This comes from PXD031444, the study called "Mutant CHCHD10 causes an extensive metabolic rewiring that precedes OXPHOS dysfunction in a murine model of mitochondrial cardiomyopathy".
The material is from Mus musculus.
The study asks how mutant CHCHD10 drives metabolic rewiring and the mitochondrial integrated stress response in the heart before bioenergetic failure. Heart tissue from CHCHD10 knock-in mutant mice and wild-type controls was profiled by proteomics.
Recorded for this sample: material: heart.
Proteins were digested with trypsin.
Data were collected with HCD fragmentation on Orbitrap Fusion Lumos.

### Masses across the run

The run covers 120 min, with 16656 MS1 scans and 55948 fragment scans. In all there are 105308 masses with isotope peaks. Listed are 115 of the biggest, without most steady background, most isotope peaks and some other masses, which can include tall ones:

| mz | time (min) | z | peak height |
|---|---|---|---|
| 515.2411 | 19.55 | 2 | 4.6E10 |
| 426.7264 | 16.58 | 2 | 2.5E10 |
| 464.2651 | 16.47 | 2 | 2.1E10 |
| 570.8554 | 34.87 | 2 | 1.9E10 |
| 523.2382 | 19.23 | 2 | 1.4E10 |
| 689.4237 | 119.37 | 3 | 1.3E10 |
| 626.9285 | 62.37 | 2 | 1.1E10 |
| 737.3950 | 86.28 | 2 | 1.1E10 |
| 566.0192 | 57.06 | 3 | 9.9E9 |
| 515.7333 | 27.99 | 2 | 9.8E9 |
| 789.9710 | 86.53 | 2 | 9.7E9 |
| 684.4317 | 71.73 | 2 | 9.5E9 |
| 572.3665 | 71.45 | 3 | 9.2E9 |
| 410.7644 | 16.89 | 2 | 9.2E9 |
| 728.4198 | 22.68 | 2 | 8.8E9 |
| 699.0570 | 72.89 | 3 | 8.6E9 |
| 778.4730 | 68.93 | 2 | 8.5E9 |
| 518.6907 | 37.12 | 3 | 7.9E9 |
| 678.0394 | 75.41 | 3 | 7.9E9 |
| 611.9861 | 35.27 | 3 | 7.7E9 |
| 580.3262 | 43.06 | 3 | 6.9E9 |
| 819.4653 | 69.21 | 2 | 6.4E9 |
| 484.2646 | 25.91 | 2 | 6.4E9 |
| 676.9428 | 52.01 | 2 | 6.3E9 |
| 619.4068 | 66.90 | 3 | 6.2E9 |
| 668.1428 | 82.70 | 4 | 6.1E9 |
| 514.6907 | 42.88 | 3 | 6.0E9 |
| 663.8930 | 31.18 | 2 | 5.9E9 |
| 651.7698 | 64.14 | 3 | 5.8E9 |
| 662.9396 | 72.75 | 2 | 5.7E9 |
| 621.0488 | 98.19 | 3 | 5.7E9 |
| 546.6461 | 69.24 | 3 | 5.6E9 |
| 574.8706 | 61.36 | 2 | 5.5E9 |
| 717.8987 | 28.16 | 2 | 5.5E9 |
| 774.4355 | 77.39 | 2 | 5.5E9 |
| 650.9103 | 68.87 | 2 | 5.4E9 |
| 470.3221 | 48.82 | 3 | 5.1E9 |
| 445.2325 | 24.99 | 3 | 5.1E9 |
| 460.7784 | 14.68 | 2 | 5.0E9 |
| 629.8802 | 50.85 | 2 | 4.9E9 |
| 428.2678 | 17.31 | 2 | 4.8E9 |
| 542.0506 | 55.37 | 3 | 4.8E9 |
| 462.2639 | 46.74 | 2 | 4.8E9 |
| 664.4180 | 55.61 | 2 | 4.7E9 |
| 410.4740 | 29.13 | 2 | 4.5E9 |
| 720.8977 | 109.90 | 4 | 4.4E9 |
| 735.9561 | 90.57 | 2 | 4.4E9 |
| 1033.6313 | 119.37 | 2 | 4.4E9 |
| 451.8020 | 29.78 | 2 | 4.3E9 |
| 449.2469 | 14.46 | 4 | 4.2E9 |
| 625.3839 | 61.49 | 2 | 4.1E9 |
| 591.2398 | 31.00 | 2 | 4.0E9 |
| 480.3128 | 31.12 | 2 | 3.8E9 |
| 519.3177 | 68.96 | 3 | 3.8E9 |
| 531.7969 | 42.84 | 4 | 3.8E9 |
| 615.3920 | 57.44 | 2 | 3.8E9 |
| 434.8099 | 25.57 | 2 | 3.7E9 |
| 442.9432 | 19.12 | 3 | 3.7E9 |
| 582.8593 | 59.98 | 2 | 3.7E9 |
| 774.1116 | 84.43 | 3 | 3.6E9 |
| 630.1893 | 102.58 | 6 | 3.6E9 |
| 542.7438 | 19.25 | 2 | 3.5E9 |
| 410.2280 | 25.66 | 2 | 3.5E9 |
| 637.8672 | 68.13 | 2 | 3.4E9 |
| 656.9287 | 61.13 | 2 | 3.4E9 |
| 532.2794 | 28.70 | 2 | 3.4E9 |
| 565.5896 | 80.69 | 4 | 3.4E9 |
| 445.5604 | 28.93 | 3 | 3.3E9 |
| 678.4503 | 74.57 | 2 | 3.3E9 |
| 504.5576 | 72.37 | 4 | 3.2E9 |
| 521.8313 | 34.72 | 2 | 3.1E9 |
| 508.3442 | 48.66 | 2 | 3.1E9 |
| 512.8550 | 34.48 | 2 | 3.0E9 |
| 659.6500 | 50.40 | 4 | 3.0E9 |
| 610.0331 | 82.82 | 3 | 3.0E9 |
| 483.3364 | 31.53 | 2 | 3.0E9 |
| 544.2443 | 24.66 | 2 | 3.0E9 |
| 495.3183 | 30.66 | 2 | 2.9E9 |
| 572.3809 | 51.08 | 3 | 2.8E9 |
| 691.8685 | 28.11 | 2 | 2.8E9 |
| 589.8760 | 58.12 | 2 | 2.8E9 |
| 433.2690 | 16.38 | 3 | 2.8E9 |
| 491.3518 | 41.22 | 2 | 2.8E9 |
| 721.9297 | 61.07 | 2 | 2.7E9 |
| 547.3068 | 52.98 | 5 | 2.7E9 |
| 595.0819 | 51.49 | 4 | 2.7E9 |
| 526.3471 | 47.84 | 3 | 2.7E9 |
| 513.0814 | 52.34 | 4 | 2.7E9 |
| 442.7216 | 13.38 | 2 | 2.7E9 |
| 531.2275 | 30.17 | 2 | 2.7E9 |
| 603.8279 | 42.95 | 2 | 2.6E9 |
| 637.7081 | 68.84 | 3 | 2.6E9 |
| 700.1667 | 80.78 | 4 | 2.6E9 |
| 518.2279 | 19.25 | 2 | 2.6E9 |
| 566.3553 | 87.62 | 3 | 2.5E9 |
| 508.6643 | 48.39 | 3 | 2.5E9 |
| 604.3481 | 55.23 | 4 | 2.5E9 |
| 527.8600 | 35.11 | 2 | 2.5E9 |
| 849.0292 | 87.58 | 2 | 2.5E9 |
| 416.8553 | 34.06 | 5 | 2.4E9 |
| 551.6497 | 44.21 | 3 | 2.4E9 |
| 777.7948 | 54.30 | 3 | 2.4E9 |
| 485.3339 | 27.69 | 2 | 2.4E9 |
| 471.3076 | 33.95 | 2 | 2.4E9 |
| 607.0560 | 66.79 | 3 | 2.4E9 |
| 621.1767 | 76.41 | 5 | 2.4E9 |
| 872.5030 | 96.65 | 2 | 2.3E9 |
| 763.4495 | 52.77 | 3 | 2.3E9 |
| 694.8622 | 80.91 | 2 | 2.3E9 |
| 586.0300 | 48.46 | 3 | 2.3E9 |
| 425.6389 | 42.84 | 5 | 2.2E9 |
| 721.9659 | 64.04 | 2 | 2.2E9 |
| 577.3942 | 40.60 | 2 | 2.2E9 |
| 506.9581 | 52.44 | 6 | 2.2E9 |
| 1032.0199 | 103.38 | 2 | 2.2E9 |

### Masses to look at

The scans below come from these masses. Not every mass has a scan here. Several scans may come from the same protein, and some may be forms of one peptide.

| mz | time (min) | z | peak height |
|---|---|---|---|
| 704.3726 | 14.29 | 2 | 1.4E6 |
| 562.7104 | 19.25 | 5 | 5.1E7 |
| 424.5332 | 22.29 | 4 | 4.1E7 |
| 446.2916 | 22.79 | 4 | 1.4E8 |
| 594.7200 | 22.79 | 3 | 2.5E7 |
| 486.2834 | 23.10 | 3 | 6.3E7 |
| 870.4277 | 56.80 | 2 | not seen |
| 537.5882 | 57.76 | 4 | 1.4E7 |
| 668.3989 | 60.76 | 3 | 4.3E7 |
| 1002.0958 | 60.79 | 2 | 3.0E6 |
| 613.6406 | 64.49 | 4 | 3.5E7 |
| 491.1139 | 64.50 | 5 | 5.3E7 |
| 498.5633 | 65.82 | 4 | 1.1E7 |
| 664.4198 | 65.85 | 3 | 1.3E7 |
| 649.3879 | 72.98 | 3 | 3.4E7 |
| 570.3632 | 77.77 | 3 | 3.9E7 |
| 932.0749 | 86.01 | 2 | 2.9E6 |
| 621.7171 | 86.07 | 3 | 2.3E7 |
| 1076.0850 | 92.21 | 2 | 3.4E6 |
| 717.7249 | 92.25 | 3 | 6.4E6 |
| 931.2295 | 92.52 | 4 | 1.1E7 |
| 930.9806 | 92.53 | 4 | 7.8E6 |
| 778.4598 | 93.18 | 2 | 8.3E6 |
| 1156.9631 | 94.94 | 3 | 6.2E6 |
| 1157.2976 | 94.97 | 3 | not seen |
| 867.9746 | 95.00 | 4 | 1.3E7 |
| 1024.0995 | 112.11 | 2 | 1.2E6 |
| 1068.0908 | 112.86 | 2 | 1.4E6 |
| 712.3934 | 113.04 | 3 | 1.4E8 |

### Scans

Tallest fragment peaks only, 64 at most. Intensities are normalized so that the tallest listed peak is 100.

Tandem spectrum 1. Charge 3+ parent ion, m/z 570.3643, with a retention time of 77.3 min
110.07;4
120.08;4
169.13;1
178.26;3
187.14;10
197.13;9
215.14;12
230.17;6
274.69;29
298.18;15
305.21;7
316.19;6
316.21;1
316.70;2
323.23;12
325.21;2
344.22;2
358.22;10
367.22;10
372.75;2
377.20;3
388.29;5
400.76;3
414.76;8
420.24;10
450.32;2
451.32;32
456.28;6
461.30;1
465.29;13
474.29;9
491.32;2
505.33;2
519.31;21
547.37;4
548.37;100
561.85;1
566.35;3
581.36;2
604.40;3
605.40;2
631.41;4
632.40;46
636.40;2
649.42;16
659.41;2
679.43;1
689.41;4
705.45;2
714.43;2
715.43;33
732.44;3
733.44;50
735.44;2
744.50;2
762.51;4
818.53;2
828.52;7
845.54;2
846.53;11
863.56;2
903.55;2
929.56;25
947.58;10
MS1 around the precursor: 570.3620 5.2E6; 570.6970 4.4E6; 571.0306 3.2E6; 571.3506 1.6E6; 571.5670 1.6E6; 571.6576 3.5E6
Fragment ions: y1 (451.32) | y2 (548.37) | y2(2+) (274.69) | y3 (649.42) | y3(2+) (325.21) | y4 (762.51) | y5 (863.56) | b1 (420.24) | b2 (519.31) | b3 (632.40) | b4 (733.44) | b5 (846.53) | b6 (947.58) | y3-H2O (631.41) | y3-H2O(2+) (316.21) | y3-NH3(2+) (316.70) | y4-H2O (744.50) | y4-H2O(2+) (372.75) | y5-H2O (845.54) | b4-H2O (715.43) | b5-H2O (828.52) | b6-H2O (929.56) | a2 (491.32) | a3 (604.40) | a4 (705.45) | a5 (818.53) | internal-LT-CO (187.14) | internal-LT-H2O (197.13) | internal-LT (215.14) | internal-TIT-H2O (298.18) | internal-TIT (316.19) | tag ion (305.21)
Ranking:
- (+304.21)-DVLTITLTPK(+304.21)	secure
From: Ig gamma-1 chain C region, membrane-bound form (Ighg1, P01869)

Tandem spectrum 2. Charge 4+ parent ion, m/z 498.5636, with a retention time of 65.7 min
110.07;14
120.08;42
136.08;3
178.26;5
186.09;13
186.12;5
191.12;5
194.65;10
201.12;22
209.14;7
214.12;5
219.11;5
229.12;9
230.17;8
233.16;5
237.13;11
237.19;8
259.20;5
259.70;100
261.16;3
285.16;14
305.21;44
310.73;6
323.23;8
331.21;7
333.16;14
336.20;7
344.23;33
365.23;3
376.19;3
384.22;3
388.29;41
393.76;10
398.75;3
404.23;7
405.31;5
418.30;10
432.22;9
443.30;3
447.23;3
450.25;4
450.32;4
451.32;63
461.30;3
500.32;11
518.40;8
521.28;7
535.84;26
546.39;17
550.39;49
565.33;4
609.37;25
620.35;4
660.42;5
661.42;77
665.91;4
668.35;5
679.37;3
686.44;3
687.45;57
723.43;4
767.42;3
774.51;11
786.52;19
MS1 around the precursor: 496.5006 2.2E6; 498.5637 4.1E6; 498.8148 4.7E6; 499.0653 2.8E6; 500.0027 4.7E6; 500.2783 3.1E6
Fragment ions: y1 (451.32) | y2 (550.39) | y3 (687.45) | y3(2+) (344.23) | y4 (786.52) | y4(2+) (393.76) | y5(2+) (443.30) | y6(2+) (500.32) | y7(2+) (535.84) | y8(2+) (609.37) | y9(2+) (665.91) | y10(2+) (723.43) | b2 (546.39) | b3 (661.42) | b3(2+) (331.21) | b4 (774.51) | a1 (405.31) | a2 (518.40) | internal-AN (186.09) | internal-NV-CO (186.12) | internal-FA-CO (191.12) | internal-LD-CO (201.12) | internal-VH-CO (209.14) | internal-NV (214.12) | internal-FA (219.11) | internal-LD (229.12) | internal-LF-CO (233.16) | internal-VH (237.13) | internal-LF (261.16) | internal-ANV (285.16) | internal-FAN (333.16) | internal-VVH (336.20) | internal-DLF (376.19) | internal-ANVV (384.22) | internal-FANV (432.22) | internal-DLFA (447.23) | internal-NVVH (450.25) | imm. H (110.07) | imm. F (120.08) | tag ion (305.21)
Ranking:
- K(+304.21)LDLFANVVHVK(+304.21)	secure
From: Isocitrate dehydrogenase [NAD] subunit, mitochondrial (Idh3b, Q91VA7)

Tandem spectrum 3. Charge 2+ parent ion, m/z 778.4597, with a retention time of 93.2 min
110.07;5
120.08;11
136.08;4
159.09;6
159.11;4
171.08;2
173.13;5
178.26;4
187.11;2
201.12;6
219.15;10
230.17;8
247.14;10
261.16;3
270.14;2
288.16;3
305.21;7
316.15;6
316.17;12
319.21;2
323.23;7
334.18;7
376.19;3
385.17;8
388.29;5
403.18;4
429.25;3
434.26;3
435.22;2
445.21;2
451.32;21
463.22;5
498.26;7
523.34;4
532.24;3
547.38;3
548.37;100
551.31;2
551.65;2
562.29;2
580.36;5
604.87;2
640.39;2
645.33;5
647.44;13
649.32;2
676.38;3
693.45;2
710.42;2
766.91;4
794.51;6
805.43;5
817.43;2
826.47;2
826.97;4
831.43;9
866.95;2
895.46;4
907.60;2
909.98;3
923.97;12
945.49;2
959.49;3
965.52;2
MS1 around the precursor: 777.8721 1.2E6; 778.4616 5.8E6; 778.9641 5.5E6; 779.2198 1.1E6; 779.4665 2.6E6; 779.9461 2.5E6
Fragment ions: y1 (451.32) | y2 (548.37) | y3 (647.44) | y4 (794.51) | y5 (907.60) | b2 (247.14) | b3 (334.18) | b6 (649.32) | b3-H2O (316.17) | b4-H2O (429.25) | a2 (219.15) | internal-VS-CO (159.11) | internal-SI-CO (173.13) | internal-VS (187.11) | internal-SI (201.12) | internal-LF (261.16) | internal-SIS-H2O (270.14) | internal-SIS (288.16) | internal-ISD (316.15) | internal-DLF (376.19) | internal-SISD (403.18) | internal-SDLF (463.22) | imm. F (120.08) | tag ion (305.21)
Ranking:
- FVSISDLFVPK(+304.21)	secure
From: Rab GDP dissociation inhibitor beta (Gdi2, Q61598)

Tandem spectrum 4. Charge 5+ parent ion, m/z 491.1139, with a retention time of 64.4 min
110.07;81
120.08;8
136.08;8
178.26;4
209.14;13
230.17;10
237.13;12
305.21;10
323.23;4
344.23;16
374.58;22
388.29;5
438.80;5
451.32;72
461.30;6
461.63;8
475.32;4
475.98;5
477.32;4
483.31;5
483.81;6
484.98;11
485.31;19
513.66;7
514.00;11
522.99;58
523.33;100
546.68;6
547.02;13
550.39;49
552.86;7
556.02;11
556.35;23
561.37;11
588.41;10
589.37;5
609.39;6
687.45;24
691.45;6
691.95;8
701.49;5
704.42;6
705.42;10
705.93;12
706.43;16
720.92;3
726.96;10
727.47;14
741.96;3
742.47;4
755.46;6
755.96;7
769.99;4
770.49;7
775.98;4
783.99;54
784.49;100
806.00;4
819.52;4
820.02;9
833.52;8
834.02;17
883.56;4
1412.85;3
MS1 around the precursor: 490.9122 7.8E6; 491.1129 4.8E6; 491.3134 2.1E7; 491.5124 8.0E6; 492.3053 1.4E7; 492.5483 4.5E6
Relative to scan 2, this peptide measures about 460.31 Da heavier. Shared peaks include that scan's y1, y2, y3 and y3(2+). Shifted by that mass, divided by the ion's charge: scan 2's b3(2+) to 561.37 (b4(2+) here).
Fragment ions: y1 (451.32) | y2 (550.39) | y3 (687.45) | y3(2+) (344.23) | b4(2+) (561.37) | b4(3+) (374.58) | b6(2+) (691.45) | b6(3+) (461.30) | b7(2+) (726.96) | b7(3+) (484.98) | b8(2+) (783.99) | b8(3+) (522.99) | b9(2+) (833.52) | b9(3+) (556.02) | b2-NH3(2+) (438.80) | b4-NH3(2+) (552.86) | b5-NH3(2+) (609.39) | internal-VH-CO (209.14) | internal-VH (237.13) | imm. H (110.07) | imm. F (120.08) | tag ion (305.21) | b6(3+) M+1 (461.63) | b8(3+) M+1 (523.33) | b6(2+) M+1 (691.95) | b7(2+) M+1 (727.47) | b8(2+) M+1 (784.49)
Ranking:
- (+304.21)-RK(+304.21)LDLFANVVHVK(+304.21)	secure
From: Isocitrate dehydrogenase [NAD] subunit, mitochondrial (Idh3b, Q91VA7)

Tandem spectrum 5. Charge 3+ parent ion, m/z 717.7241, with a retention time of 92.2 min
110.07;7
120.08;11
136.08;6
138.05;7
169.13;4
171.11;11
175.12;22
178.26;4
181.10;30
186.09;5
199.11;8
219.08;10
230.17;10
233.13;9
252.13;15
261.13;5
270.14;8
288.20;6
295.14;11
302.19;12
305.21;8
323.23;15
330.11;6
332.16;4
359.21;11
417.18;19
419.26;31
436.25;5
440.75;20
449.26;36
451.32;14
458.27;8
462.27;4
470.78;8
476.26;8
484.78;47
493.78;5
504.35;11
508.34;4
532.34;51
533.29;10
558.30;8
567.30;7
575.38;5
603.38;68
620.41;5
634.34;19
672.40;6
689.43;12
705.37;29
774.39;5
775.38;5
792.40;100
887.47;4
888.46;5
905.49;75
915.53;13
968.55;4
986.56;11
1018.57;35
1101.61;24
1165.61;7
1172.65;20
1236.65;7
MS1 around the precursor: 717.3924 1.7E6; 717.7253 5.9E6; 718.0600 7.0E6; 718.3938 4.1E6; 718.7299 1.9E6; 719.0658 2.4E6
Fragment ions: y1 (175.12) | y2 (288.20) | y4 (533.29) | y5 (634.34) | y6 (705.37) | y7 (792.40) | y8 (905.49) | y9 (1018.57) | y10 (1165.61) | y11 (1236.65) | b1 (419.26) | b2 (532.34) | b3 (603.38) | b6 (915.53) | b7 (986.56) | y7-H2O (774.39) | y7-NH3 (775.38) | y8-NH3 (888.46) | y10-CH4SO (1101.61) | y11-CH4SO (1172.65) | b7-H2O (968.55) | a2 (504.35) | a3 (575.38) | internal-PT-CO (171.11) | internal-PT-H2O (181.10) | internal-AN (186.09) | internal-PT (199.11) | internal-AM(+15.99) (219.08) | internal-M(+15.99)L-CO (233.13) | internal-PTA-H2O (252.13) | internal-M(+15.99)L (261.13) | internal-PTA (270.14) | internal-AM(+15.99)L (332.16) | internal-PTAM(+15.99) (417.18) | tag ion (305.21)
Ranking:
- (+304.21)-NIANPTAM(+15.99)LLSATNMLR	secure
From: Isocitrate dehydrogenase [NAD] subunit, mitochondrial (Idh3b, Q91VA7)

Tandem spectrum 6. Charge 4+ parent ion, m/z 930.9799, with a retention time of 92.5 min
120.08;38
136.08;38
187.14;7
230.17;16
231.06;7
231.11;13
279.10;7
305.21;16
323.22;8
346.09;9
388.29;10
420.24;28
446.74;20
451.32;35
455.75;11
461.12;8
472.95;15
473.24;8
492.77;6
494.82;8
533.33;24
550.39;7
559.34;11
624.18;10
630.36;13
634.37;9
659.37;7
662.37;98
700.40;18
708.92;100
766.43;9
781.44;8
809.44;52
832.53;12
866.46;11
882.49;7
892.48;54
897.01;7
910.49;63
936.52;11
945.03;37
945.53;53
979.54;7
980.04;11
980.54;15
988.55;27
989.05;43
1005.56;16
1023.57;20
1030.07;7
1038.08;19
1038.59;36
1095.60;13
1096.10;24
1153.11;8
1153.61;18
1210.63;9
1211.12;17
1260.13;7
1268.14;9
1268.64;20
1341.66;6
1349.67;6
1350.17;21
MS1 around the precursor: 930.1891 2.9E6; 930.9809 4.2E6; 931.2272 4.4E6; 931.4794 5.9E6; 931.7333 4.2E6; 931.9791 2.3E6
Fragment ions: y1 (451.32) | y4 (832.53) | y5(2+) (494.82) | y6(2+) (559.34) | y9(2+) (708.92) | y9(3+) (472.95) | y10(2+) (766.43) | y13(2+) (945.03) | y13(3+) (630.36) | y14(2+) (988.55) | y14(3+) (659.37) | y15(2+) (1038.08) | y16(2+) (1095.60) | y17(2+) (1153.11) | y18(2+) (1210.63) | y19(2+) (1268.14) | y20(2+) (1349.67) | b1 (420.24) | b2 (533.33) | b3 (662.37) | b4 (809.44) | b5 (910.49) | b6 (1023.57) | y9-NH3(2+) (700.40) | y13-NH3(2+) (936.52) | y14-H2O(2+) (979.54) | y14-NH3(2+) (980.04) | b5-H2O (892.48) | b6-H2O (1005.56) | a3 (634.37) | a4 (781.44) | a5 (882.49) | internal-DD (231.06) | internal-YD (279.10) | internal-DDD (346.09) | internal-DDDD (461.12) | internal-PFLD (473.24) | imm. F (120.08) | imm. Y (136.08) | tag ion (305.21) | y13(2+) M+1 (945.53) | y14-NH3(2+) M+1 (980.54) | y14(2+) M+1 (989.05) | y15(2+) M+1 (1038.59) | y16(2+) M+1 (1096.10) | y17(2+) M+1 (1153.61) | y18(2+) M+1 (1211.12) | y19(2+) M+1 (1268.64)
Ranking:
- (+304.21)-DLEFTIYDDDDVSPFLDGLEERPQRK(+304.21)	secure
From: Proteasome subunit alpha type-1 (Psma1, Q9R1P4)

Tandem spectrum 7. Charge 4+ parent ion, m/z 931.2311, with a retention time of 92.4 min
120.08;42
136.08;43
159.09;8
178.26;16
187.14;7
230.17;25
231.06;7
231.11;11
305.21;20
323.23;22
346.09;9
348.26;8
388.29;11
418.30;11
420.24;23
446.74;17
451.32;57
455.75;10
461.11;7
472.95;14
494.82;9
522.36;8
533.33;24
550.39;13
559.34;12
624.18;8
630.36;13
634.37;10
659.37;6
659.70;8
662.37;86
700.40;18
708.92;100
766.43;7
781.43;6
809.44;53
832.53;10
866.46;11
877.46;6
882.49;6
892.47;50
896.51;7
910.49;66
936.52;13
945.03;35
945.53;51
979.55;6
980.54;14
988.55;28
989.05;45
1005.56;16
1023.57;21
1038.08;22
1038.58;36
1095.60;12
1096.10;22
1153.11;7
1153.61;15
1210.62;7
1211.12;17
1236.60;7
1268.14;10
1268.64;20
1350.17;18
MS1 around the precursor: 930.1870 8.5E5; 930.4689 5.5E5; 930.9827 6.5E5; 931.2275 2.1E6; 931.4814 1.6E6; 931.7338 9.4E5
Fragment ions: y1 (451.32) | y4 (832.53) | y5(2+) (494.82) | y6(2+) (559.34) | y9(2+) (708.92) | y9(3+) (472.95) | y10(2+) (766.43) | y12(2+) (896.51) | y13(2+) (945.03) | y13(3+) (630.36) | y14(2+) (988.55) | y14(3+) (659.37) | y15(2+) (1038.08) | y16(2+) (1095.60) | y17(2+) (1153.11) | y18(2+) (1210.62) | y19(2+) (1268.14) | b1 (420.24) | b2 (533.33) | b3 (662.37) | b4 (809.44) | b5 (910.49) | b6 (1023.57) | y9-NH3(2+) (700.40) | y13-NH3(2+) (936.52) | y14-H2O(2+) (979.55) | b5-H2O (892.47) | b6-H2O (1005.56) | a3 (634.37) | a5 (882.49) | internal-DD (231.06) | internal-DDD (346.09) | internal-DDDD (461.11) | imm. F (120.08) | imm. Y (136.08) | tag ion (305.21) | y14(3+) M+1 (659.70) | y13(2+) M+1 (945.53) | y14(2+) M+1 (989.05) | y15(2+) M+1 (1038.58) | y16(2+) M+1 (1096.10) | y17(2+) M+1 (1153.61) | y18(2+) M+1 (1211.12) | y19(2+) M+1 (1268.64)
Ranking:
- (+304.21)-DLEFTIYDDDDVSPFLDGLEERPQRK(+304.21) with an M+1 precursor	secure
From: Proteasome subunit alpha type-1 (Psma1, Q9R1P4)

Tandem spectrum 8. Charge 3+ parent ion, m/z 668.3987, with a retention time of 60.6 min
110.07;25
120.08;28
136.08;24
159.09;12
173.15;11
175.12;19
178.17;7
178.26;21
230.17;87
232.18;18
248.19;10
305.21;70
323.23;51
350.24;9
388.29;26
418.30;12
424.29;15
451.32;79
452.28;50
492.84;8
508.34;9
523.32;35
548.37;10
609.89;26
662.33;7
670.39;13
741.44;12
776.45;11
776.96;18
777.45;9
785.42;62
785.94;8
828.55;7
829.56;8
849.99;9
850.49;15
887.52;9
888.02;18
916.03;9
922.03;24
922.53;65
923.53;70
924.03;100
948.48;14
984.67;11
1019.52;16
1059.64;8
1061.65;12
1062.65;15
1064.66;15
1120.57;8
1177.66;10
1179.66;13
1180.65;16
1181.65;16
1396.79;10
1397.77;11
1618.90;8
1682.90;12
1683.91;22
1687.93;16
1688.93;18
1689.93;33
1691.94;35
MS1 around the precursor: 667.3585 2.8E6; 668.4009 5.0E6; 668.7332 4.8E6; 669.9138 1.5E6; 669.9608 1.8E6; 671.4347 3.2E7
Fragment ions: y1 (451.32) | y3 (984.67) | y3(2+) (492.84) | y5(2+) (609.89) | y8(2+) (776.45) | b1 (452.28) | b2 (523.32) | b3 (670.39) | b4 (785.42) | b5 (948.48) | b6 (1019.52) | b7 (1120.57) | a1 (424.29) | imm. F (120.08) | imm. Y (136.08) | tag ion (305.21) | y8(2+) M+1 (776.96)
Ranking:
- (+304.21)-FAFDYATK(+304.21)K(+304.21)	secure
From: Isocitrate dehydrogenase [NAD] subunit, mitochondrial (Idh3b, Q91VA7)

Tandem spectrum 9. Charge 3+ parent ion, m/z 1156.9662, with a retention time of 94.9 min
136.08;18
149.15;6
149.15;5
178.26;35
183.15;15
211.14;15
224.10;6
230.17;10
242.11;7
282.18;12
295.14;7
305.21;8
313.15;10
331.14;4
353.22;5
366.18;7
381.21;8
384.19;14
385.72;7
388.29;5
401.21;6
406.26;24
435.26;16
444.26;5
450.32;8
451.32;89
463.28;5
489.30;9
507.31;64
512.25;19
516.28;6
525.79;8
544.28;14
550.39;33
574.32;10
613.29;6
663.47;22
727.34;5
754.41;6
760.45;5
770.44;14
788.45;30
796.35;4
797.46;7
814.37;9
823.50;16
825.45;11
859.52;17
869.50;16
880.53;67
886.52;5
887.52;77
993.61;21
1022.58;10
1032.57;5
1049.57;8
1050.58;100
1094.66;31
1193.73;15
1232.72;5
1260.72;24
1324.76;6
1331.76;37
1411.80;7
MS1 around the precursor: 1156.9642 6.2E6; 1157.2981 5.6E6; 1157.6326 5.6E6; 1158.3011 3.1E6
Fragment ions: y1 (451.32) | y2 (550.39) | y3 (663.47) | y4 (823.50) | y5 (880.53) | y6 (993.61) | y7 (1094.66) | y8 (1193.73) | y9 (1324.76) | y10 (1411.80) | b1 (406.26) | b2 (507.31) | b5 (788.45) | b6 (887.52) | b7 (1050.58) | b9 (1260.72) | b10 (1331.76) | y11-H2O(2+) (754.41) | b2-H2O (489.30) | b5-H2O (770.44) | b6-H2O (869.50) | b7-H2O (1032.57) | a5 (760.45) | a6 (859.52) | a7 (1022.58) | a9 (1232.72) | internal-PL-CO (183.15) | internal-PL (211.14) | internal-PGS-H2O (224.10) | internal-PGS (242.11) | internal-PLA (282.18) | internal-APGS (313.15) | internal-LGC(+57.02) (331.14) | internal-PPSV (381.21) | internal-PGSAA (384.19) | internal-PGSAAQ (512.25) | internal-PPSVY (544.28) | imm. Y (136.08) | tag ion (305.21)
Ranking:
- (+304.21)-TTPPSVYPLAPGSAAQTNSMVTLGC(+57.02)LVK(+304.21)	secure
From: Ig gamma-1 chain C region, membrane-bound form (Ighg1, P01869)

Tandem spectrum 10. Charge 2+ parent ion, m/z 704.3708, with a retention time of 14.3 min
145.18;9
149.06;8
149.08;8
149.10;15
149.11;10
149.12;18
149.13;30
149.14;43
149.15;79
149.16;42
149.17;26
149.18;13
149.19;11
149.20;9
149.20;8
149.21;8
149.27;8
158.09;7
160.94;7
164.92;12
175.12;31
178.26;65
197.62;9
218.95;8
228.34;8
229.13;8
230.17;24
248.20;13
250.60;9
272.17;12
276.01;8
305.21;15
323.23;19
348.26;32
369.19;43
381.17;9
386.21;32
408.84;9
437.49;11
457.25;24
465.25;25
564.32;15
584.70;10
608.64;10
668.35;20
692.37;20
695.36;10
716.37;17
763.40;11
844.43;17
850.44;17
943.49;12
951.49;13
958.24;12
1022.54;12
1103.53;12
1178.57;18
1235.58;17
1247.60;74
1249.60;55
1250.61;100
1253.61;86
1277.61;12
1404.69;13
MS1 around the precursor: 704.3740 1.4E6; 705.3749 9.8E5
Fragment ions: y1 (175.12) | y4 (386.21) | y5 (457.25) | y5(2+) (229.13) | y8 (716.37) | y9 (844.43) | y10 (943.49) | b1 (465.25) | b2 (564.32) | b3 (692.37) | b4 (763.40) | b5 (850.44) | b6 (951.49) | b7 (1022.54) | y1-NH3 (158.09) | y4-NH3 (369.19) | prec-H2O(2+) (695.36) | tag ion (305.21)
Ranking:
- (+304.21)-C(+57.02)VQASTAPGGR	secure
From: NADH dehydrogenase [ubiquinone] 1 alpha subcomplex assembly factor 8 (Ndufaf8, A2AMZ4)

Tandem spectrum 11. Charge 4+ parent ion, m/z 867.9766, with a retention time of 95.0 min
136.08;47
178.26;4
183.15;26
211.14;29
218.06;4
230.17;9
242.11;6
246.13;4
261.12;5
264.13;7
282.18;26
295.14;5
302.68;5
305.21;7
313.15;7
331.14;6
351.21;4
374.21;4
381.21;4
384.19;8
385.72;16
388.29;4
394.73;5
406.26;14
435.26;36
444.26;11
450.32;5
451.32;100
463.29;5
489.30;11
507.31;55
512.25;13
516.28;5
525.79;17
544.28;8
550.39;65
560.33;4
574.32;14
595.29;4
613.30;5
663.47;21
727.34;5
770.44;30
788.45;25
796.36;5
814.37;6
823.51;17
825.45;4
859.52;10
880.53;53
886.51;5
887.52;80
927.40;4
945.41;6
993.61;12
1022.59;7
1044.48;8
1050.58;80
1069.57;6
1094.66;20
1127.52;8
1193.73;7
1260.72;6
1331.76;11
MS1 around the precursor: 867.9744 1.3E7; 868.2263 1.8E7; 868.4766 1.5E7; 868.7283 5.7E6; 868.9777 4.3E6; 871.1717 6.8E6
Same neutral mass as scan 9, at another charge and at about the same time. Shared peaks include that scan's y1, y2, y3, y4, y5, y6, y7 and y8.
Fragment ions: y1 (451.32) | y2 (550.39) | y3 (663.47) | y4 (823.51) | y5 (880.53) | y6 (993.61) | y7 (1094.66) | y8 (1193.73) | y18(2+) (1069.57) | b1 (406.26) | b2 (507.31) | b5 (788.45) | b6 (887.52) | b7 (1050.58) | b9 (1260.72) | b10 (1331.76) | b2-H2O (489.30) | b5-H2O (770.44) | a6 (859.52) | a7 (1022.59) | internal-PL-CO (183.15) | internal-PL (211.14) | internal-GC(+57.02) (218.06) | internal-PGS (242.11) | internal-YP (261.12) | internal-PLA (282.18) | internal-APGS (313.15) | internal-LGC(+57.02) (331.14) | internal-YPL (374.21) | internal-PPSV (381.21) | internal-PGSAA (384.19) | internal-PGSAAQ (512.25) | internal-PPSVY (544.28) | imm. Y (136.08) | tag ion (305.21)
Ranking:
- (+304.21)-TTPPSVYPLAPGSAAQTNSMVTLGC(+57.02)LVK(+304.21)	secure
From: Ig gamma-1 chain C region, membrane-bound form (Ighg1, P01869)

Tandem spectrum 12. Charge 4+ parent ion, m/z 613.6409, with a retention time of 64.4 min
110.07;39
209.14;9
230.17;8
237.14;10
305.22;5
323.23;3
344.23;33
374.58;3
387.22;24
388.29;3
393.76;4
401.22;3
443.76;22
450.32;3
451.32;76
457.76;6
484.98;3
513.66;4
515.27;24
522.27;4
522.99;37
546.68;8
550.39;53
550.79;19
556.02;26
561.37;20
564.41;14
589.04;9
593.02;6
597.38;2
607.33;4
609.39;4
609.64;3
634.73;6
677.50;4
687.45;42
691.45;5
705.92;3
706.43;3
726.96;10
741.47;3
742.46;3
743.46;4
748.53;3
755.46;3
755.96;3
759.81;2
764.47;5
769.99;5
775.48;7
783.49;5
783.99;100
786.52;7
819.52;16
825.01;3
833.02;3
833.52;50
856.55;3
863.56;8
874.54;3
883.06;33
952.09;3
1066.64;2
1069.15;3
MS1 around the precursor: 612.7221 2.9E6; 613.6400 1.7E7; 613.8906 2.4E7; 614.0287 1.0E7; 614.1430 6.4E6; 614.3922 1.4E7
Same neutral mass as scan 4, in a different charge state and at about the same time. Shared peaks include scan 4's b8(2+), b8(3+), b9(2+), b9(3+), y1, y2, y3 and y3(2+).
Fragment ions: y1 (451.32) | y2 (550.39) | y3 (687.45) | y3(2+) (344.23) | y4 (786.52) | y4(2+) (393.76) | b4(2+) (561.37) | b4(3+) (374.58) | b6(2+) (691.45) | b7(2+) (726.96) | b7(3+) (484.98) | b8(2+) (783.99) | b8(3+) (522.99) | b9(2+) (833.52) | b9(3+) (556.02) | b10(2+) (883.06) | b10(3+) (589.04) | b11(3+) (634.73) | b8-NH3(2+) (775.48) | b9-NH3(2+) (825.01) | b10-NH3(2+) (874.54) | prec-NH3(4+) (609.39) | internal-VH-CO (209.14) | internal-VH (237.14) | imm. H (110.07) | tag ion (305.22) | prec-NH3(4+) M+1 (609.64)
Ranking:
- (+304.21)-RK(+304.21)LDLFANVVHVK(+304.21)	secure
From: Isocitrate dehydrogenase [NAD] subunit, mitochondrial (Idh3b, Q91VA7)

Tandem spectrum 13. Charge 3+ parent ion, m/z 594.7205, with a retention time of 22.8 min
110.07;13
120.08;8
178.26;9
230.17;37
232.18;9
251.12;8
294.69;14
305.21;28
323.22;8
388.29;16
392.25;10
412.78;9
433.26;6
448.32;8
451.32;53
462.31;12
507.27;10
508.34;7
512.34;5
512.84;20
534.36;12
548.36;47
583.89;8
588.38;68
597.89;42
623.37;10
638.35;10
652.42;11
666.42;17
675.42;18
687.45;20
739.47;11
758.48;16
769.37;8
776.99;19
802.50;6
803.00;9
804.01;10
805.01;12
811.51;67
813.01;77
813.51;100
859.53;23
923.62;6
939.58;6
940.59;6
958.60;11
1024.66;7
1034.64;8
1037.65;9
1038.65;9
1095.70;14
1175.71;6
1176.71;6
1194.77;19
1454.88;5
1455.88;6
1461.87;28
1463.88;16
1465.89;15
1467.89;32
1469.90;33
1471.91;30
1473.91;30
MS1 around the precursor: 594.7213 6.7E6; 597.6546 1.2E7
Fragment ions: y1 (451.32) | y2 (588.38) | y2(2+) (294.69) | y3 (687.45) | y4 (758.48) | y5 (859.53) | y6 (958.60) | b1 (392.25) | b2(2+) (412.78) | b3 (923.62) | b3(2+) (462.31) | b4 (1024.66) | b4(2+) (512.84) | b5 (1095.70) | b5(2+) (548.36) | b6 (1194.77) | b6(2+) (597.89) | b7(2+) (666.42) | y6-H2O (940.59) | imm. H (110.07) | tag ion (305.21)
Ranking:
- (+304.21)-SK(+304.21)VTAVHK(+304.21)	secure
From: Isocitrate dehydrogenase [NAD] subunit, mitochondrial (Idh3b, Q91VA7)

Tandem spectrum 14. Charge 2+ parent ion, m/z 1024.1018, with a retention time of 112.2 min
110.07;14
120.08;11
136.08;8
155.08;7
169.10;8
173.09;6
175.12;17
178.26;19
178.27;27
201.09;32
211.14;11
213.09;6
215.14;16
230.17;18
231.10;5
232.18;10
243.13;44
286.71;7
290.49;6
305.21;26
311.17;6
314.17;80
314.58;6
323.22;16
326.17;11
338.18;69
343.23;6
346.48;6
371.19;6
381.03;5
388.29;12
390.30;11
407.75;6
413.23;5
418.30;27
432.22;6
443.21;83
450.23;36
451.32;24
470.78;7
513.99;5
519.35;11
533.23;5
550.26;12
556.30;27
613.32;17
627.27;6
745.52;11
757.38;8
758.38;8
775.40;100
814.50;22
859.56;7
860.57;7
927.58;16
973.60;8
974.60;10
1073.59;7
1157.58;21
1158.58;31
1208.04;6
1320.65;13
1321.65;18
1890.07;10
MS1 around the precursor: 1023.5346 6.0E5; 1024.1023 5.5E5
Fragment ions: y1 (175.12) | y2 (338.18) | y4 (550.26) | y9 (1073.59) | b1 (418.30) | b2 (519.35) | b4 (745.52) | b5 (859.56) | b6 (973.60) | y4-NH3 (533.23) | a1 (390.30) | imm. Y (136.08) | tag ion (305.21) | b5 M+1 (860.57) | b6 M+1 (974.60)
Ranking:
- (+304.21)-LTLLNNPLSIIPDYR with an M+1 precursor	secure
From: Nischarin (Nisch, Q80TM9)

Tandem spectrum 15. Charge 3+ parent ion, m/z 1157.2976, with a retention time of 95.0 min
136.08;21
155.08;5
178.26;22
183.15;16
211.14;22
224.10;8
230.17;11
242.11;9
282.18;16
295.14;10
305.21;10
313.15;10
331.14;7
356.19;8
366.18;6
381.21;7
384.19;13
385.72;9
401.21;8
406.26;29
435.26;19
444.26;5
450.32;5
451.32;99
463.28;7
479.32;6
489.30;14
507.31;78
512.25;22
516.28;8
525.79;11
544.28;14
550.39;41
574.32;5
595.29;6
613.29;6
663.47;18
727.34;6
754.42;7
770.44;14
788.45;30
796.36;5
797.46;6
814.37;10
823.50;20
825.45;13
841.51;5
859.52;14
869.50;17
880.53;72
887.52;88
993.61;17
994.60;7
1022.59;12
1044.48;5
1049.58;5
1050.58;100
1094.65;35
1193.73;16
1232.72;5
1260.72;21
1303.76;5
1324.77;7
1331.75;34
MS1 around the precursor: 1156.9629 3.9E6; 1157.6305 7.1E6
Fragment ions: y1 (451.32) | y2 (550.39) | y3 (663.47) | y4 (823.50) | y5 (880.53) | y6 (993.61) | y7 (1094.65) | y8 (1193.73) | y9 (1324.77) | b1 (406.26) | b2 (507.31) | b5 (788.45) | b6 (887.52) | b7 (1050.58) | b9 (1260.72) | b10 (1331.75) | y11-H2O(2+) (754.42) | b2-H2O (489.30) | b5-H2O (770.44) | b6-H2O (869.50) | a2 (479.32) | a6 (859.52) | a7 (1022.59) | a9 (1232.72) | a10 (1303.76) | internal-PG (155.08) | internal-PL-CO (183.15) | internal-PL (211.14) | internal-PGS-H2O (224.10) | internal-PGS (242.11) | internal-PLA (282.18) | internal-APGS (313.15) | internal-LGC(+57.02) (331.14) | internal-PPSV (381.21) | internal-PGSAA (384.19) | internal-PGSAAQ (512.25) | internal-PPSVY (544.28) | imm. Y (136.08) | tag ion (305.21)
Ranking:
- (+304.21)-TTPPSVYPLAPGSAAQTNSMVTLGC(+57.02)LVK(+304.21) with an M+1 precursor	probable
From: Ig gamma-1 chain C region, membrane-bound form (Ighg1, P01869)

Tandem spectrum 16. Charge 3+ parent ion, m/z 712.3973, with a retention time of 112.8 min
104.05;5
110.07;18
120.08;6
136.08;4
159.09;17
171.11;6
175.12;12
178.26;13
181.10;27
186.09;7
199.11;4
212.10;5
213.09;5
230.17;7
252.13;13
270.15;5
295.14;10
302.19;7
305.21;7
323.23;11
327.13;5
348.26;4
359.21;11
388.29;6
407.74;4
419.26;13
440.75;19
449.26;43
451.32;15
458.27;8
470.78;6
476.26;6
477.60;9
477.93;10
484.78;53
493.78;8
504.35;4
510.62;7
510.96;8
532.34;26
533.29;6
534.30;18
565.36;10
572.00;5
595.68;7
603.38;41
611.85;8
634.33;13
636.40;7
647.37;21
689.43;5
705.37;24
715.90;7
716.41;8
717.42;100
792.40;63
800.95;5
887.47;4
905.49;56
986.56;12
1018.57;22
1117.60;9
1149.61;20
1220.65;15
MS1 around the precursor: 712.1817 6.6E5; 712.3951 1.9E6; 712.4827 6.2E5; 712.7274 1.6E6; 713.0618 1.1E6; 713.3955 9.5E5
Against scan 5, the neutral mass is about 15.98 Da lighter. The peaks in common include scan 5's b7, y1, y4, y5, y6, y7, y8 and y9. Moved by the same mass: scan 5's y10 to 1149.61, y11 to 1220.65.
Fragment ions: y1 (175.12) | y4 (533.29) | y5 (634.33) | y6 (705.37) | y7 (792.40) | y8 (905.49) | y9 (1018.57) | y10 (1149.61) | y11 (1220.65) | b1 (419.26) | b2 (532.34) | b3 (603.38) | b4 (717.42) | b7 (986.56) | b8 (1117.60) | y8-H2O (887.47) | a2 (504.35) | a4 (689.43) | internal-PT-CO (171.11) | internal-PT-H2O (181.10) | internal-AN (186.09) | internal-PT (199.11) | internal-NP (212.10) | internal-PTA-H2O (252.13) | internal-PTA (270.15) | imm. M (104.05) | tag ion (305.21)
Ranking:
- (+304.21)-NIANPTAMLLSATNMLR	secure
From: Isocitrate dehydrogenase [NAD] subunit, mitochondrial (Idh3b, Q91VA7)

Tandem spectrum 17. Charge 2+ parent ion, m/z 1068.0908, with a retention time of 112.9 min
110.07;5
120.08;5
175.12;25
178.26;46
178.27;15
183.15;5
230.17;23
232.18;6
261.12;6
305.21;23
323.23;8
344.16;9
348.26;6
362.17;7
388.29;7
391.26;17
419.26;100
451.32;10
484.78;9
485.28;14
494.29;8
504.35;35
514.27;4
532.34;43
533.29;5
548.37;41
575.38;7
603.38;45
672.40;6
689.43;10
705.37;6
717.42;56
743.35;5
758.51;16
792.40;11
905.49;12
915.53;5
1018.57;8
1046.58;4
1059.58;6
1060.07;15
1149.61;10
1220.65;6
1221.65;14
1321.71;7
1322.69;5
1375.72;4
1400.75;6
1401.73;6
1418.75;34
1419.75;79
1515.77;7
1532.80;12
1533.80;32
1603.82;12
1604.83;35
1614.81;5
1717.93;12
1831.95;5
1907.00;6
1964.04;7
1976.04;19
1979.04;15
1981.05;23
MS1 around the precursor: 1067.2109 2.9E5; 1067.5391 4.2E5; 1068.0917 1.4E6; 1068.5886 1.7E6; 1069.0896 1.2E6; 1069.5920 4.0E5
The same neutral mass as scan 16, at another charge and at about the same time. The peaks in common include scan 16's y1, y4, y6, y7, y8, y9, y10 and y11.
Fragment ions: y1 (175.12) | y4 (533.29) | y6 (705.37) | y7 (792.40) | y8 (905.49) | y9 (1018.57) | y10 (1149.61) | y11 (1220.65) | y12 (1321.71) | y13 (1418.75) | y14 (1532.80) | y15 (1603.82) | b1 (419.26) | b2 (532.34) | b3 (603.38) | b4 (717.42) | b6 (915.53) | y13-H2O (1400.75) | y13-NH3 (1401.73) | y14-NH3 (1515.77) | a1 (391.26) | a2 (504.35) | a3 (575.38) | a4 (689.43) | prec-NH3(2+) (1059.58) | internal-PTAML (514.27) | tag ion (305.21)
Ranking:
- (+304.21)-NIANPTAMLLSATNMLR	secure
From: Isocitrate dehydrogenase [NAD] subunit, mitochondrial (Idh3b, Q91VA7)

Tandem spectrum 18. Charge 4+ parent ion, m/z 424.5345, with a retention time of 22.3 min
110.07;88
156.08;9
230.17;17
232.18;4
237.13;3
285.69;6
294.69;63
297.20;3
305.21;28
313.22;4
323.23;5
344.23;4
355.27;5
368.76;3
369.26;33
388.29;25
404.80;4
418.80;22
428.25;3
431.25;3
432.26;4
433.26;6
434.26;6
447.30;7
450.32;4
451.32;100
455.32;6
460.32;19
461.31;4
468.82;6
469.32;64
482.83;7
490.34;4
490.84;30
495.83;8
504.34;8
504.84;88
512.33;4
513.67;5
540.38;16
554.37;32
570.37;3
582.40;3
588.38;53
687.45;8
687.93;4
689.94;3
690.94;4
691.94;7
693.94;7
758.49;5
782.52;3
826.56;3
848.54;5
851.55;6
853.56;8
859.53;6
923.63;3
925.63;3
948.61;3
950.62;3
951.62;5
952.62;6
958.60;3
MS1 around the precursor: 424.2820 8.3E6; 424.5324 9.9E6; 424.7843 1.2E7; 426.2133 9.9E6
Relative to scan 13, this peptide measures about 87.03 Da lighter. Recurring here: scan 13's y1, y2, y2(2+), y3, y4, y5 and y6. Moved by the same mass, divided by the ion's charge: that scan's b2(2+) to 369.26 (b1(2+) here), b3(2+) to 418.80 (b2(2+) here), b4(2+) to 469.32 (b3(2+) here), b5(2+) to 504.84 (b4(2+) here), b6(2+) to 554.37 (b5(2+) here).
Fragment ions: y1 (451.32) | y2 (588.38) | y2(2+) (294.69) | y3 (687.45) | y3(2+) (344.23) | y4 (758.49) | y5 (859.53) | y6 (958.60) | b1(2+) (369.26) | b2(2+) (418.80) | b3(2+) (469.32) | b4(2+) (504.84) | b5(2+) (554.37) | y2-H2O (570.37) | b3-H2O(2+) (460.32) | b4-H2O(2+) (495.83) | internal-VH (237.13) | imm. H (110.07) | tag ion (305.21)
Ranking:
- (+304.21)-K(+304.21)VTAVHK(+304.21)	secure
From: Isocitrate dehydrogenase [NAD] subunit, mitochondrial (Idh3b, Q91VA7)

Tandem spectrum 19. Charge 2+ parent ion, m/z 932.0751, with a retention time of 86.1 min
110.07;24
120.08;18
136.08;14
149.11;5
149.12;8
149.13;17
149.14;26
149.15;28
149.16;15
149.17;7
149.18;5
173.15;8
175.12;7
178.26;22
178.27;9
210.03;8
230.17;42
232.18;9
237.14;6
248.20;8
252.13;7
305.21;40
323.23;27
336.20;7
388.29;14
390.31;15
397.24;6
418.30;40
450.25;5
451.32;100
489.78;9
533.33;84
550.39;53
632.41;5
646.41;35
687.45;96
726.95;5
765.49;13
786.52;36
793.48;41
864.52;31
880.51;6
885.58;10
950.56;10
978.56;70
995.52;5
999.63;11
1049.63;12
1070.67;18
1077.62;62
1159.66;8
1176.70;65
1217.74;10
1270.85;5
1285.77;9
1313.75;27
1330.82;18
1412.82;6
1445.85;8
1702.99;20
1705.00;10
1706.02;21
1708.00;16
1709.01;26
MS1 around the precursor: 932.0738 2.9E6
Compared with scan 2, the neutral mass is about 128.09 Da lighter. Shared peaks include scan 2's y1, y2, y3 and y4. Shifted by that mass: that scan's b2 to 418.30 (b1 here), b3 to 533.33 (b2 here), b4 to 646.41 (b3 here).
Fragment ions: y1 (451.32) | y2 (550.39) | y3 (687.45) | y4 (786.52) | y5 (885.58) | y6 (999.63) | y7 (1070.67) | y8 (1217.74) | y9 (1330.82) | y10 (1445.85) | b1 (418.30) | b2 (533.33) | b3 (646.41) | b4 (793.48) | b5 (864.52) | b6 (978.56) | b7 (1077.62) | b8 (1176.70) | b9 (1313.75) | b10 (1412.82) | b8-NH3 (1159.66) | a1 (390.31) | a4 (765.49) | a6 (950.56) | a7 (1049.63) | a9 (1285.77) | internal-VH (237.14) | internal-VVH (336.20) | internal-NVVH (450.25) | imm. H (110.07) | imm. F (120.08) | tag ion (305.21)
Ranking:
- (+304.21)-LDLFANVVHVK(+304.21)	secure
From: Isocitrate dehydrogenase [NAD] subunit, mitochondrial (Idh3b, Q91VA7)

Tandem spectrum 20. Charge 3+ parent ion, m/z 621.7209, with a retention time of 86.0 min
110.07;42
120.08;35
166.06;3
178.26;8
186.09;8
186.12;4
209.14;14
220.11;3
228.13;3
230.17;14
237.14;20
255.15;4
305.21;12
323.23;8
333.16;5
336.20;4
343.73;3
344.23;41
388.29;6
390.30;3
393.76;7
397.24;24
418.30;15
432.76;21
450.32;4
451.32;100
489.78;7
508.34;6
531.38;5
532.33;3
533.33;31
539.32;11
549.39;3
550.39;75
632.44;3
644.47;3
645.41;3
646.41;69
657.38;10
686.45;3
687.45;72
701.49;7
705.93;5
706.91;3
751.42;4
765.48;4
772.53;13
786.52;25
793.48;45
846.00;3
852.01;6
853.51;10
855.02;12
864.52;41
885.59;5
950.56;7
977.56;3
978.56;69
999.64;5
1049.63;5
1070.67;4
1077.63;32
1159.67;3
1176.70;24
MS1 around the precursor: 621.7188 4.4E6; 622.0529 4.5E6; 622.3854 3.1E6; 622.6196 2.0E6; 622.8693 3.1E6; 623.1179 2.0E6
The same neutral mass as scan 19, at another charge and at about the same time. Recurring here: that scan's b7, b8, y1, y2, y3, y4, y5 and y7.
Fragment ions: y1 (451.32) | y2 (550.39) | y3 (687.45) | y3(2+) (344.23) | y4 (786.52) | y4(2+) (393.76) | y5 (885.59) | y7 (1070.67) | b1 (418.30) | b2 (533.33) | b3 (646.41) | b4 (793.48) | b5 (864.52) | b6 (978.56) | b7 (1077.63) | b8 (1176.70) | b9(2+) (657.38) | b10(2+) (706.91) | b8-NH3 (1159.67) | a1 (390.30) | a4 (765.48) | a6 (950.56) | a7 (1049.63) | internal-AN (186.09) | internal-VH-CO (209.14) | internal-VH (237.14) | internal-FAN (333.16) | internal-VVH (336.20) | imm. H (110.07) | imm. F (120.08) | tag ion (305.21)
Ranking:
- (+304.21)-LDLFANVVHVK(+304.21)	probable
From: Isocitrate dehydrogenase [NAD] subunit, mitochondrial (Idh3b, Q91VA7)

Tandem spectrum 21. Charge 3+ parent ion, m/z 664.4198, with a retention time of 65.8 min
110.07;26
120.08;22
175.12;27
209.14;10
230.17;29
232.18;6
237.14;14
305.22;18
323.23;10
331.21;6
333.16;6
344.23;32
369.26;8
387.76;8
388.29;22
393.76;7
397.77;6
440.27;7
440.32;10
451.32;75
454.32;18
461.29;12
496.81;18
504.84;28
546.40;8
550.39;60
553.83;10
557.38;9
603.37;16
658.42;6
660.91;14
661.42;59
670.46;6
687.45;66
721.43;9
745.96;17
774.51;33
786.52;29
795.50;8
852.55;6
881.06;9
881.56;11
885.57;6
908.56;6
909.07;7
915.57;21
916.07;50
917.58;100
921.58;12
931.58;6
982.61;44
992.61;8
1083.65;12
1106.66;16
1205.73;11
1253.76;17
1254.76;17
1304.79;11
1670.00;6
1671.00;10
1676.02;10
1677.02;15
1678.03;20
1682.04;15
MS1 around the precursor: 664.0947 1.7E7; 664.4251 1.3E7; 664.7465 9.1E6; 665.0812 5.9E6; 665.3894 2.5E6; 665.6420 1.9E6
Fragment ions: y1 (451.32) | y2 (550.39) | y3 (687.45) | y3(2+) (344.23) | y4 (786.52) | y4(2+) (393.76) | b2 (546.40) | b3 (661.42) | b3(2+) (331.21) | b4 (774.51) | b4(2+) (387.76) | b5 (921.58) | b5(2+) (461.29) | b6 (992.61) | b6(2+) (496.81) | b7 (1106.66) | b7(2+) (553.83) | b8 (1205.73) | b8(2+) (603.37) | b9 (1304.79) | b10(2+) (721.43) | y6-NH3 (982.61) | internal-VH-CO (209.14) | internal-VH (237.14) | internal-FAN (333.16) | imm. H (110.07) | imm. F (120.08) | tag ion (305.22)
Ranking:
- K(+304.21)LDLFANVVHVK(+304.21)	uncertain
- (+304.21)-KLDLFANVVHVK(+304.21)	uncertain
From: Isocitrate dehydrogenase [NAD] subunit, mitochondrial (Idh3b, Q91VA7)

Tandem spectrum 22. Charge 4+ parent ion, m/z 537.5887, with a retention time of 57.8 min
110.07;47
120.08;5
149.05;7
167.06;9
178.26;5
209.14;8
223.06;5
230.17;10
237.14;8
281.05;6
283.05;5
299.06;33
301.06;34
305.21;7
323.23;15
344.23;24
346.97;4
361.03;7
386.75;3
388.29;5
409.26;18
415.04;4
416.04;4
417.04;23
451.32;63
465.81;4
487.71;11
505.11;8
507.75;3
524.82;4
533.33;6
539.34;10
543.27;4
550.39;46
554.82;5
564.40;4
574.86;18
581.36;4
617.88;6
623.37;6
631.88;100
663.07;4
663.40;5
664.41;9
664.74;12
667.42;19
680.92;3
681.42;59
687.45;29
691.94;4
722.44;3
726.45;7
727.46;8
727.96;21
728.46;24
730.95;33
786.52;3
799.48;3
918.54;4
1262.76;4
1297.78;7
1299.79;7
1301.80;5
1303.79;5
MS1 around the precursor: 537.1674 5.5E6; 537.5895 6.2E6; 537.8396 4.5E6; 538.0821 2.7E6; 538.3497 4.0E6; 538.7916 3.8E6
Relative to scan 4, this peptide measures about 304.21 Da lighter. Shared peaks include that scan's y1, y2, y3 and y3(2+). Shifted by that mass, divided by the ion's charge: scan 4's b4(2+) to 409.26, b6(2+) to 539.34, b7(2+) to 574.86, b8(2+) to 631.88, b9(2+) to 681.42.
Fragment ions: y1 (451.32) | y2 (550.39) | y3 (687.45) | y3(2+) (344.23) | y4 (786.52) | b4(2+) (409.26) | b5(2+) (465.81) | b6(2+) (539.34) | b7(2+) (574.86) | b8 (1262.76) | b8(2+) (631.88) | b9(2+) (681.42) | b10(2+) (730.95) | b11(2+) (799.48) | b11(3+) (533.33) | b8-NH3(2+) (623.37) | b10-NH3(2+) (722.44) | internal-VH-CO (209.14) | internal-VH (237.14) | imm. H (110.07) | imm. F (120.08) | tag ion (305.21)
Ranking:
- RK(+304.21)LDLFANVVHVK(+304.21)	secure
From: Isocitrate dehydrogenase [NAD] subunit, mitochondrial (Idh3b, Q91VA7)

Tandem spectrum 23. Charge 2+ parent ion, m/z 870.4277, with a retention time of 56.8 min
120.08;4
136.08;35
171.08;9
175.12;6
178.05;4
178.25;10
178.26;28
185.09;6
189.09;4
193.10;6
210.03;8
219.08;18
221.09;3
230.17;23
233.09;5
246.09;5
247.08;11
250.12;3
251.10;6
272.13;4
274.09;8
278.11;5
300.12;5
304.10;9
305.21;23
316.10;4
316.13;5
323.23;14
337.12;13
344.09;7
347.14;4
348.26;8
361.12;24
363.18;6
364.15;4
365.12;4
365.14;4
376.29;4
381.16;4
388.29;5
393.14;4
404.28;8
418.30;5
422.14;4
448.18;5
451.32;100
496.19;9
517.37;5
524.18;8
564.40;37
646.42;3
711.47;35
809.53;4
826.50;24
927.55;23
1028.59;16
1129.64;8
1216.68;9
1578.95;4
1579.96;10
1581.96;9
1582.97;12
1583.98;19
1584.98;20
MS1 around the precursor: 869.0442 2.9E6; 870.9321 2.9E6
Fragment ions: y1 (451.32) | y2 (564.40) | y3 (711.47) | y4 (826.50) | y5 (927.55) | y6 (1028.59) | y7 (1129.64) | y8 (1216.68) | b2 (247.08) | b3 (304.10) | b4 (361.12) | b5 (524.18) | a2 (219.08) | a5 (496.19) | internal-ST-H2O (171.08) | internal-ST (189.09) | internal-GY-CO (193.10) | internal-GY (221.09) | internal-YS-H2O (233.09) | internal-MGG (246.09) | internal-YS (251.10) | internal-GGY (278.11) | internal-TDF (364.15) | internal-GGYS (365.14) | imm. F (120.08) | imm. Y (136.08) | tag ion (305.21)
Ranking:
- DMGGYSTTTDFIK(+304.21)	secure
From: Isocitrate dehydrogenase [NAD] subunit, mitochondrial (Idh3b, Q91VA7)

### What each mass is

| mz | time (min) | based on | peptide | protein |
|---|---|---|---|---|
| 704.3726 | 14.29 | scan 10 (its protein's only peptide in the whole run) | (+304.21)-C(+57.02)VQASTAPGGR | Ndufaf8 (rests on one peptide) |
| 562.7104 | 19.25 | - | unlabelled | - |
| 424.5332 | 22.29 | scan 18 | (+304.21)-K(+304.21)VTAVHK(+304.21) | Idh3b |
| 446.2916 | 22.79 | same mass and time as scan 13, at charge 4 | (+304.21)-SK(+304.21)VTAVHK(+304.21) | Idh3b |
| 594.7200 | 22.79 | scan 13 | (+304.21)-SK(+304.21)VTAVHK(+304.21) | Idh3b |
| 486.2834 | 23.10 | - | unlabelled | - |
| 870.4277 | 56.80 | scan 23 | DMGGYSTTTDFIK(+304.21) | Idh3b |
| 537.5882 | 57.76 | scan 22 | RK(+304.21)LDLFANVVHVK(+304.21) | Idh3b |
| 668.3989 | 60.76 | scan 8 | (+304.21)-FAFDYATK(+304.21)K(+304.21) | Idh3b |
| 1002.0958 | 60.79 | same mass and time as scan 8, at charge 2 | (+304.21)-FAFDYATK(+304.21)K(+304.21) | Idh3b |
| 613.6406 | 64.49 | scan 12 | (+304.21)-RK(+304.21)LDLFANVVHVK(+304.21) | Idh3b |
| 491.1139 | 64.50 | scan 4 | (+304.21)-RK(+304.21)LDLFANVVHVK(+304.21) | Idh3b |
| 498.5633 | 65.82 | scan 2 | K(+304.21)LDLFANVVHVK(+304.21) | Idh3b |
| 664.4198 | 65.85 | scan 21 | K(+304.21)LDLFANVVHVK(+304.21) (site uncertain) | Idh3b |
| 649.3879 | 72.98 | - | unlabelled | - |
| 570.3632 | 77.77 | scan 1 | (+304.21)-DVLTITLTPK(+304.21) | Ighg1 |
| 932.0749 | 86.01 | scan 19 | (+304.21)-LDLFANVVHVK(+304.21) | Idh3b |
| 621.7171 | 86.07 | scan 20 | (+304.21)-LDLFANVVHVK(+304.21) | Idh3b |
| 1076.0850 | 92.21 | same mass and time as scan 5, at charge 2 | (+304.21)-NIANPTAM(+15.99)LLSATNMLR | Idh3b |
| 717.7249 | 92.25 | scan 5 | (+304.21)-NIANPTAM(+15.99)LLSATNMLR | Idh3b |
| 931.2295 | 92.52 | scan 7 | (+304.21)-DLEFTIYDDDDVSPFLDGLEERPQRK(+304.21) with an M+1 precursor | Psma1 |
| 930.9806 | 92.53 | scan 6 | (+304.21)-DLEFTIYDDDDVSPFLDGLEERPQRK(+304.21) | Psma1 |
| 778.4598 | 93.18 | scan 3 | FVSISDLFVPK(+304.21) | Gdi2 |
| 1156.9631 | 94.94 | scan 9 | (+304.21)-TTPPSVYPLAPGSAAQTNSMVTLGC(+57.02)LVK(+304.21) | Ighg1 |
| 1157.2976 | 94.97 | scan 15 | (+304.21)-TTPPSVYPLAPGSAAQTNSMVTLGC(+57.02)LVK(+304.21) with an M+1 precursor | Ighg1 |
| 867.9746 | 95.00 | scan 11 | (+304.21)-TTPPSVYPLAPGSAAQTNSMVTLGC(+57.02)LVK(+304.21) | Ighg1 |
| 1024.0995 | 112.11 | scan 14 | (+304.21)-LTLLNNPLSIIPDYR with an M+1 precursor | Nisch |
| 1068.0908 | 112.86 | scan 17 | (+304.21)-NIANPTAMLLSATNMLR | Idh3b |
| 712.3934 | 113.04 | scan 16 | (+304.21)-NIANPTAMLLSATNMLR | Idh3b |

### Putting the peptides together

- Scans 1, 9, 11 and 15: 2 peptides of Ig gamma-1 chain C region, membrane-bound form (Ighg1, P01869). These scans cover residues 3-30 and 126-135 of its 393 residues.
- Scans 2, 4, 5, 8, 12, 13, 16, 17, 18, 19, 20, 21, 22 and 23: 8 peptides of Isocitrate dehydrogenase [NAD] subunit, mitochondrial (Idh3b, Q91VA7). These scans cover residues 133-145, 199-207, 210-217, 317-333 and 361-373 of its 384 residues.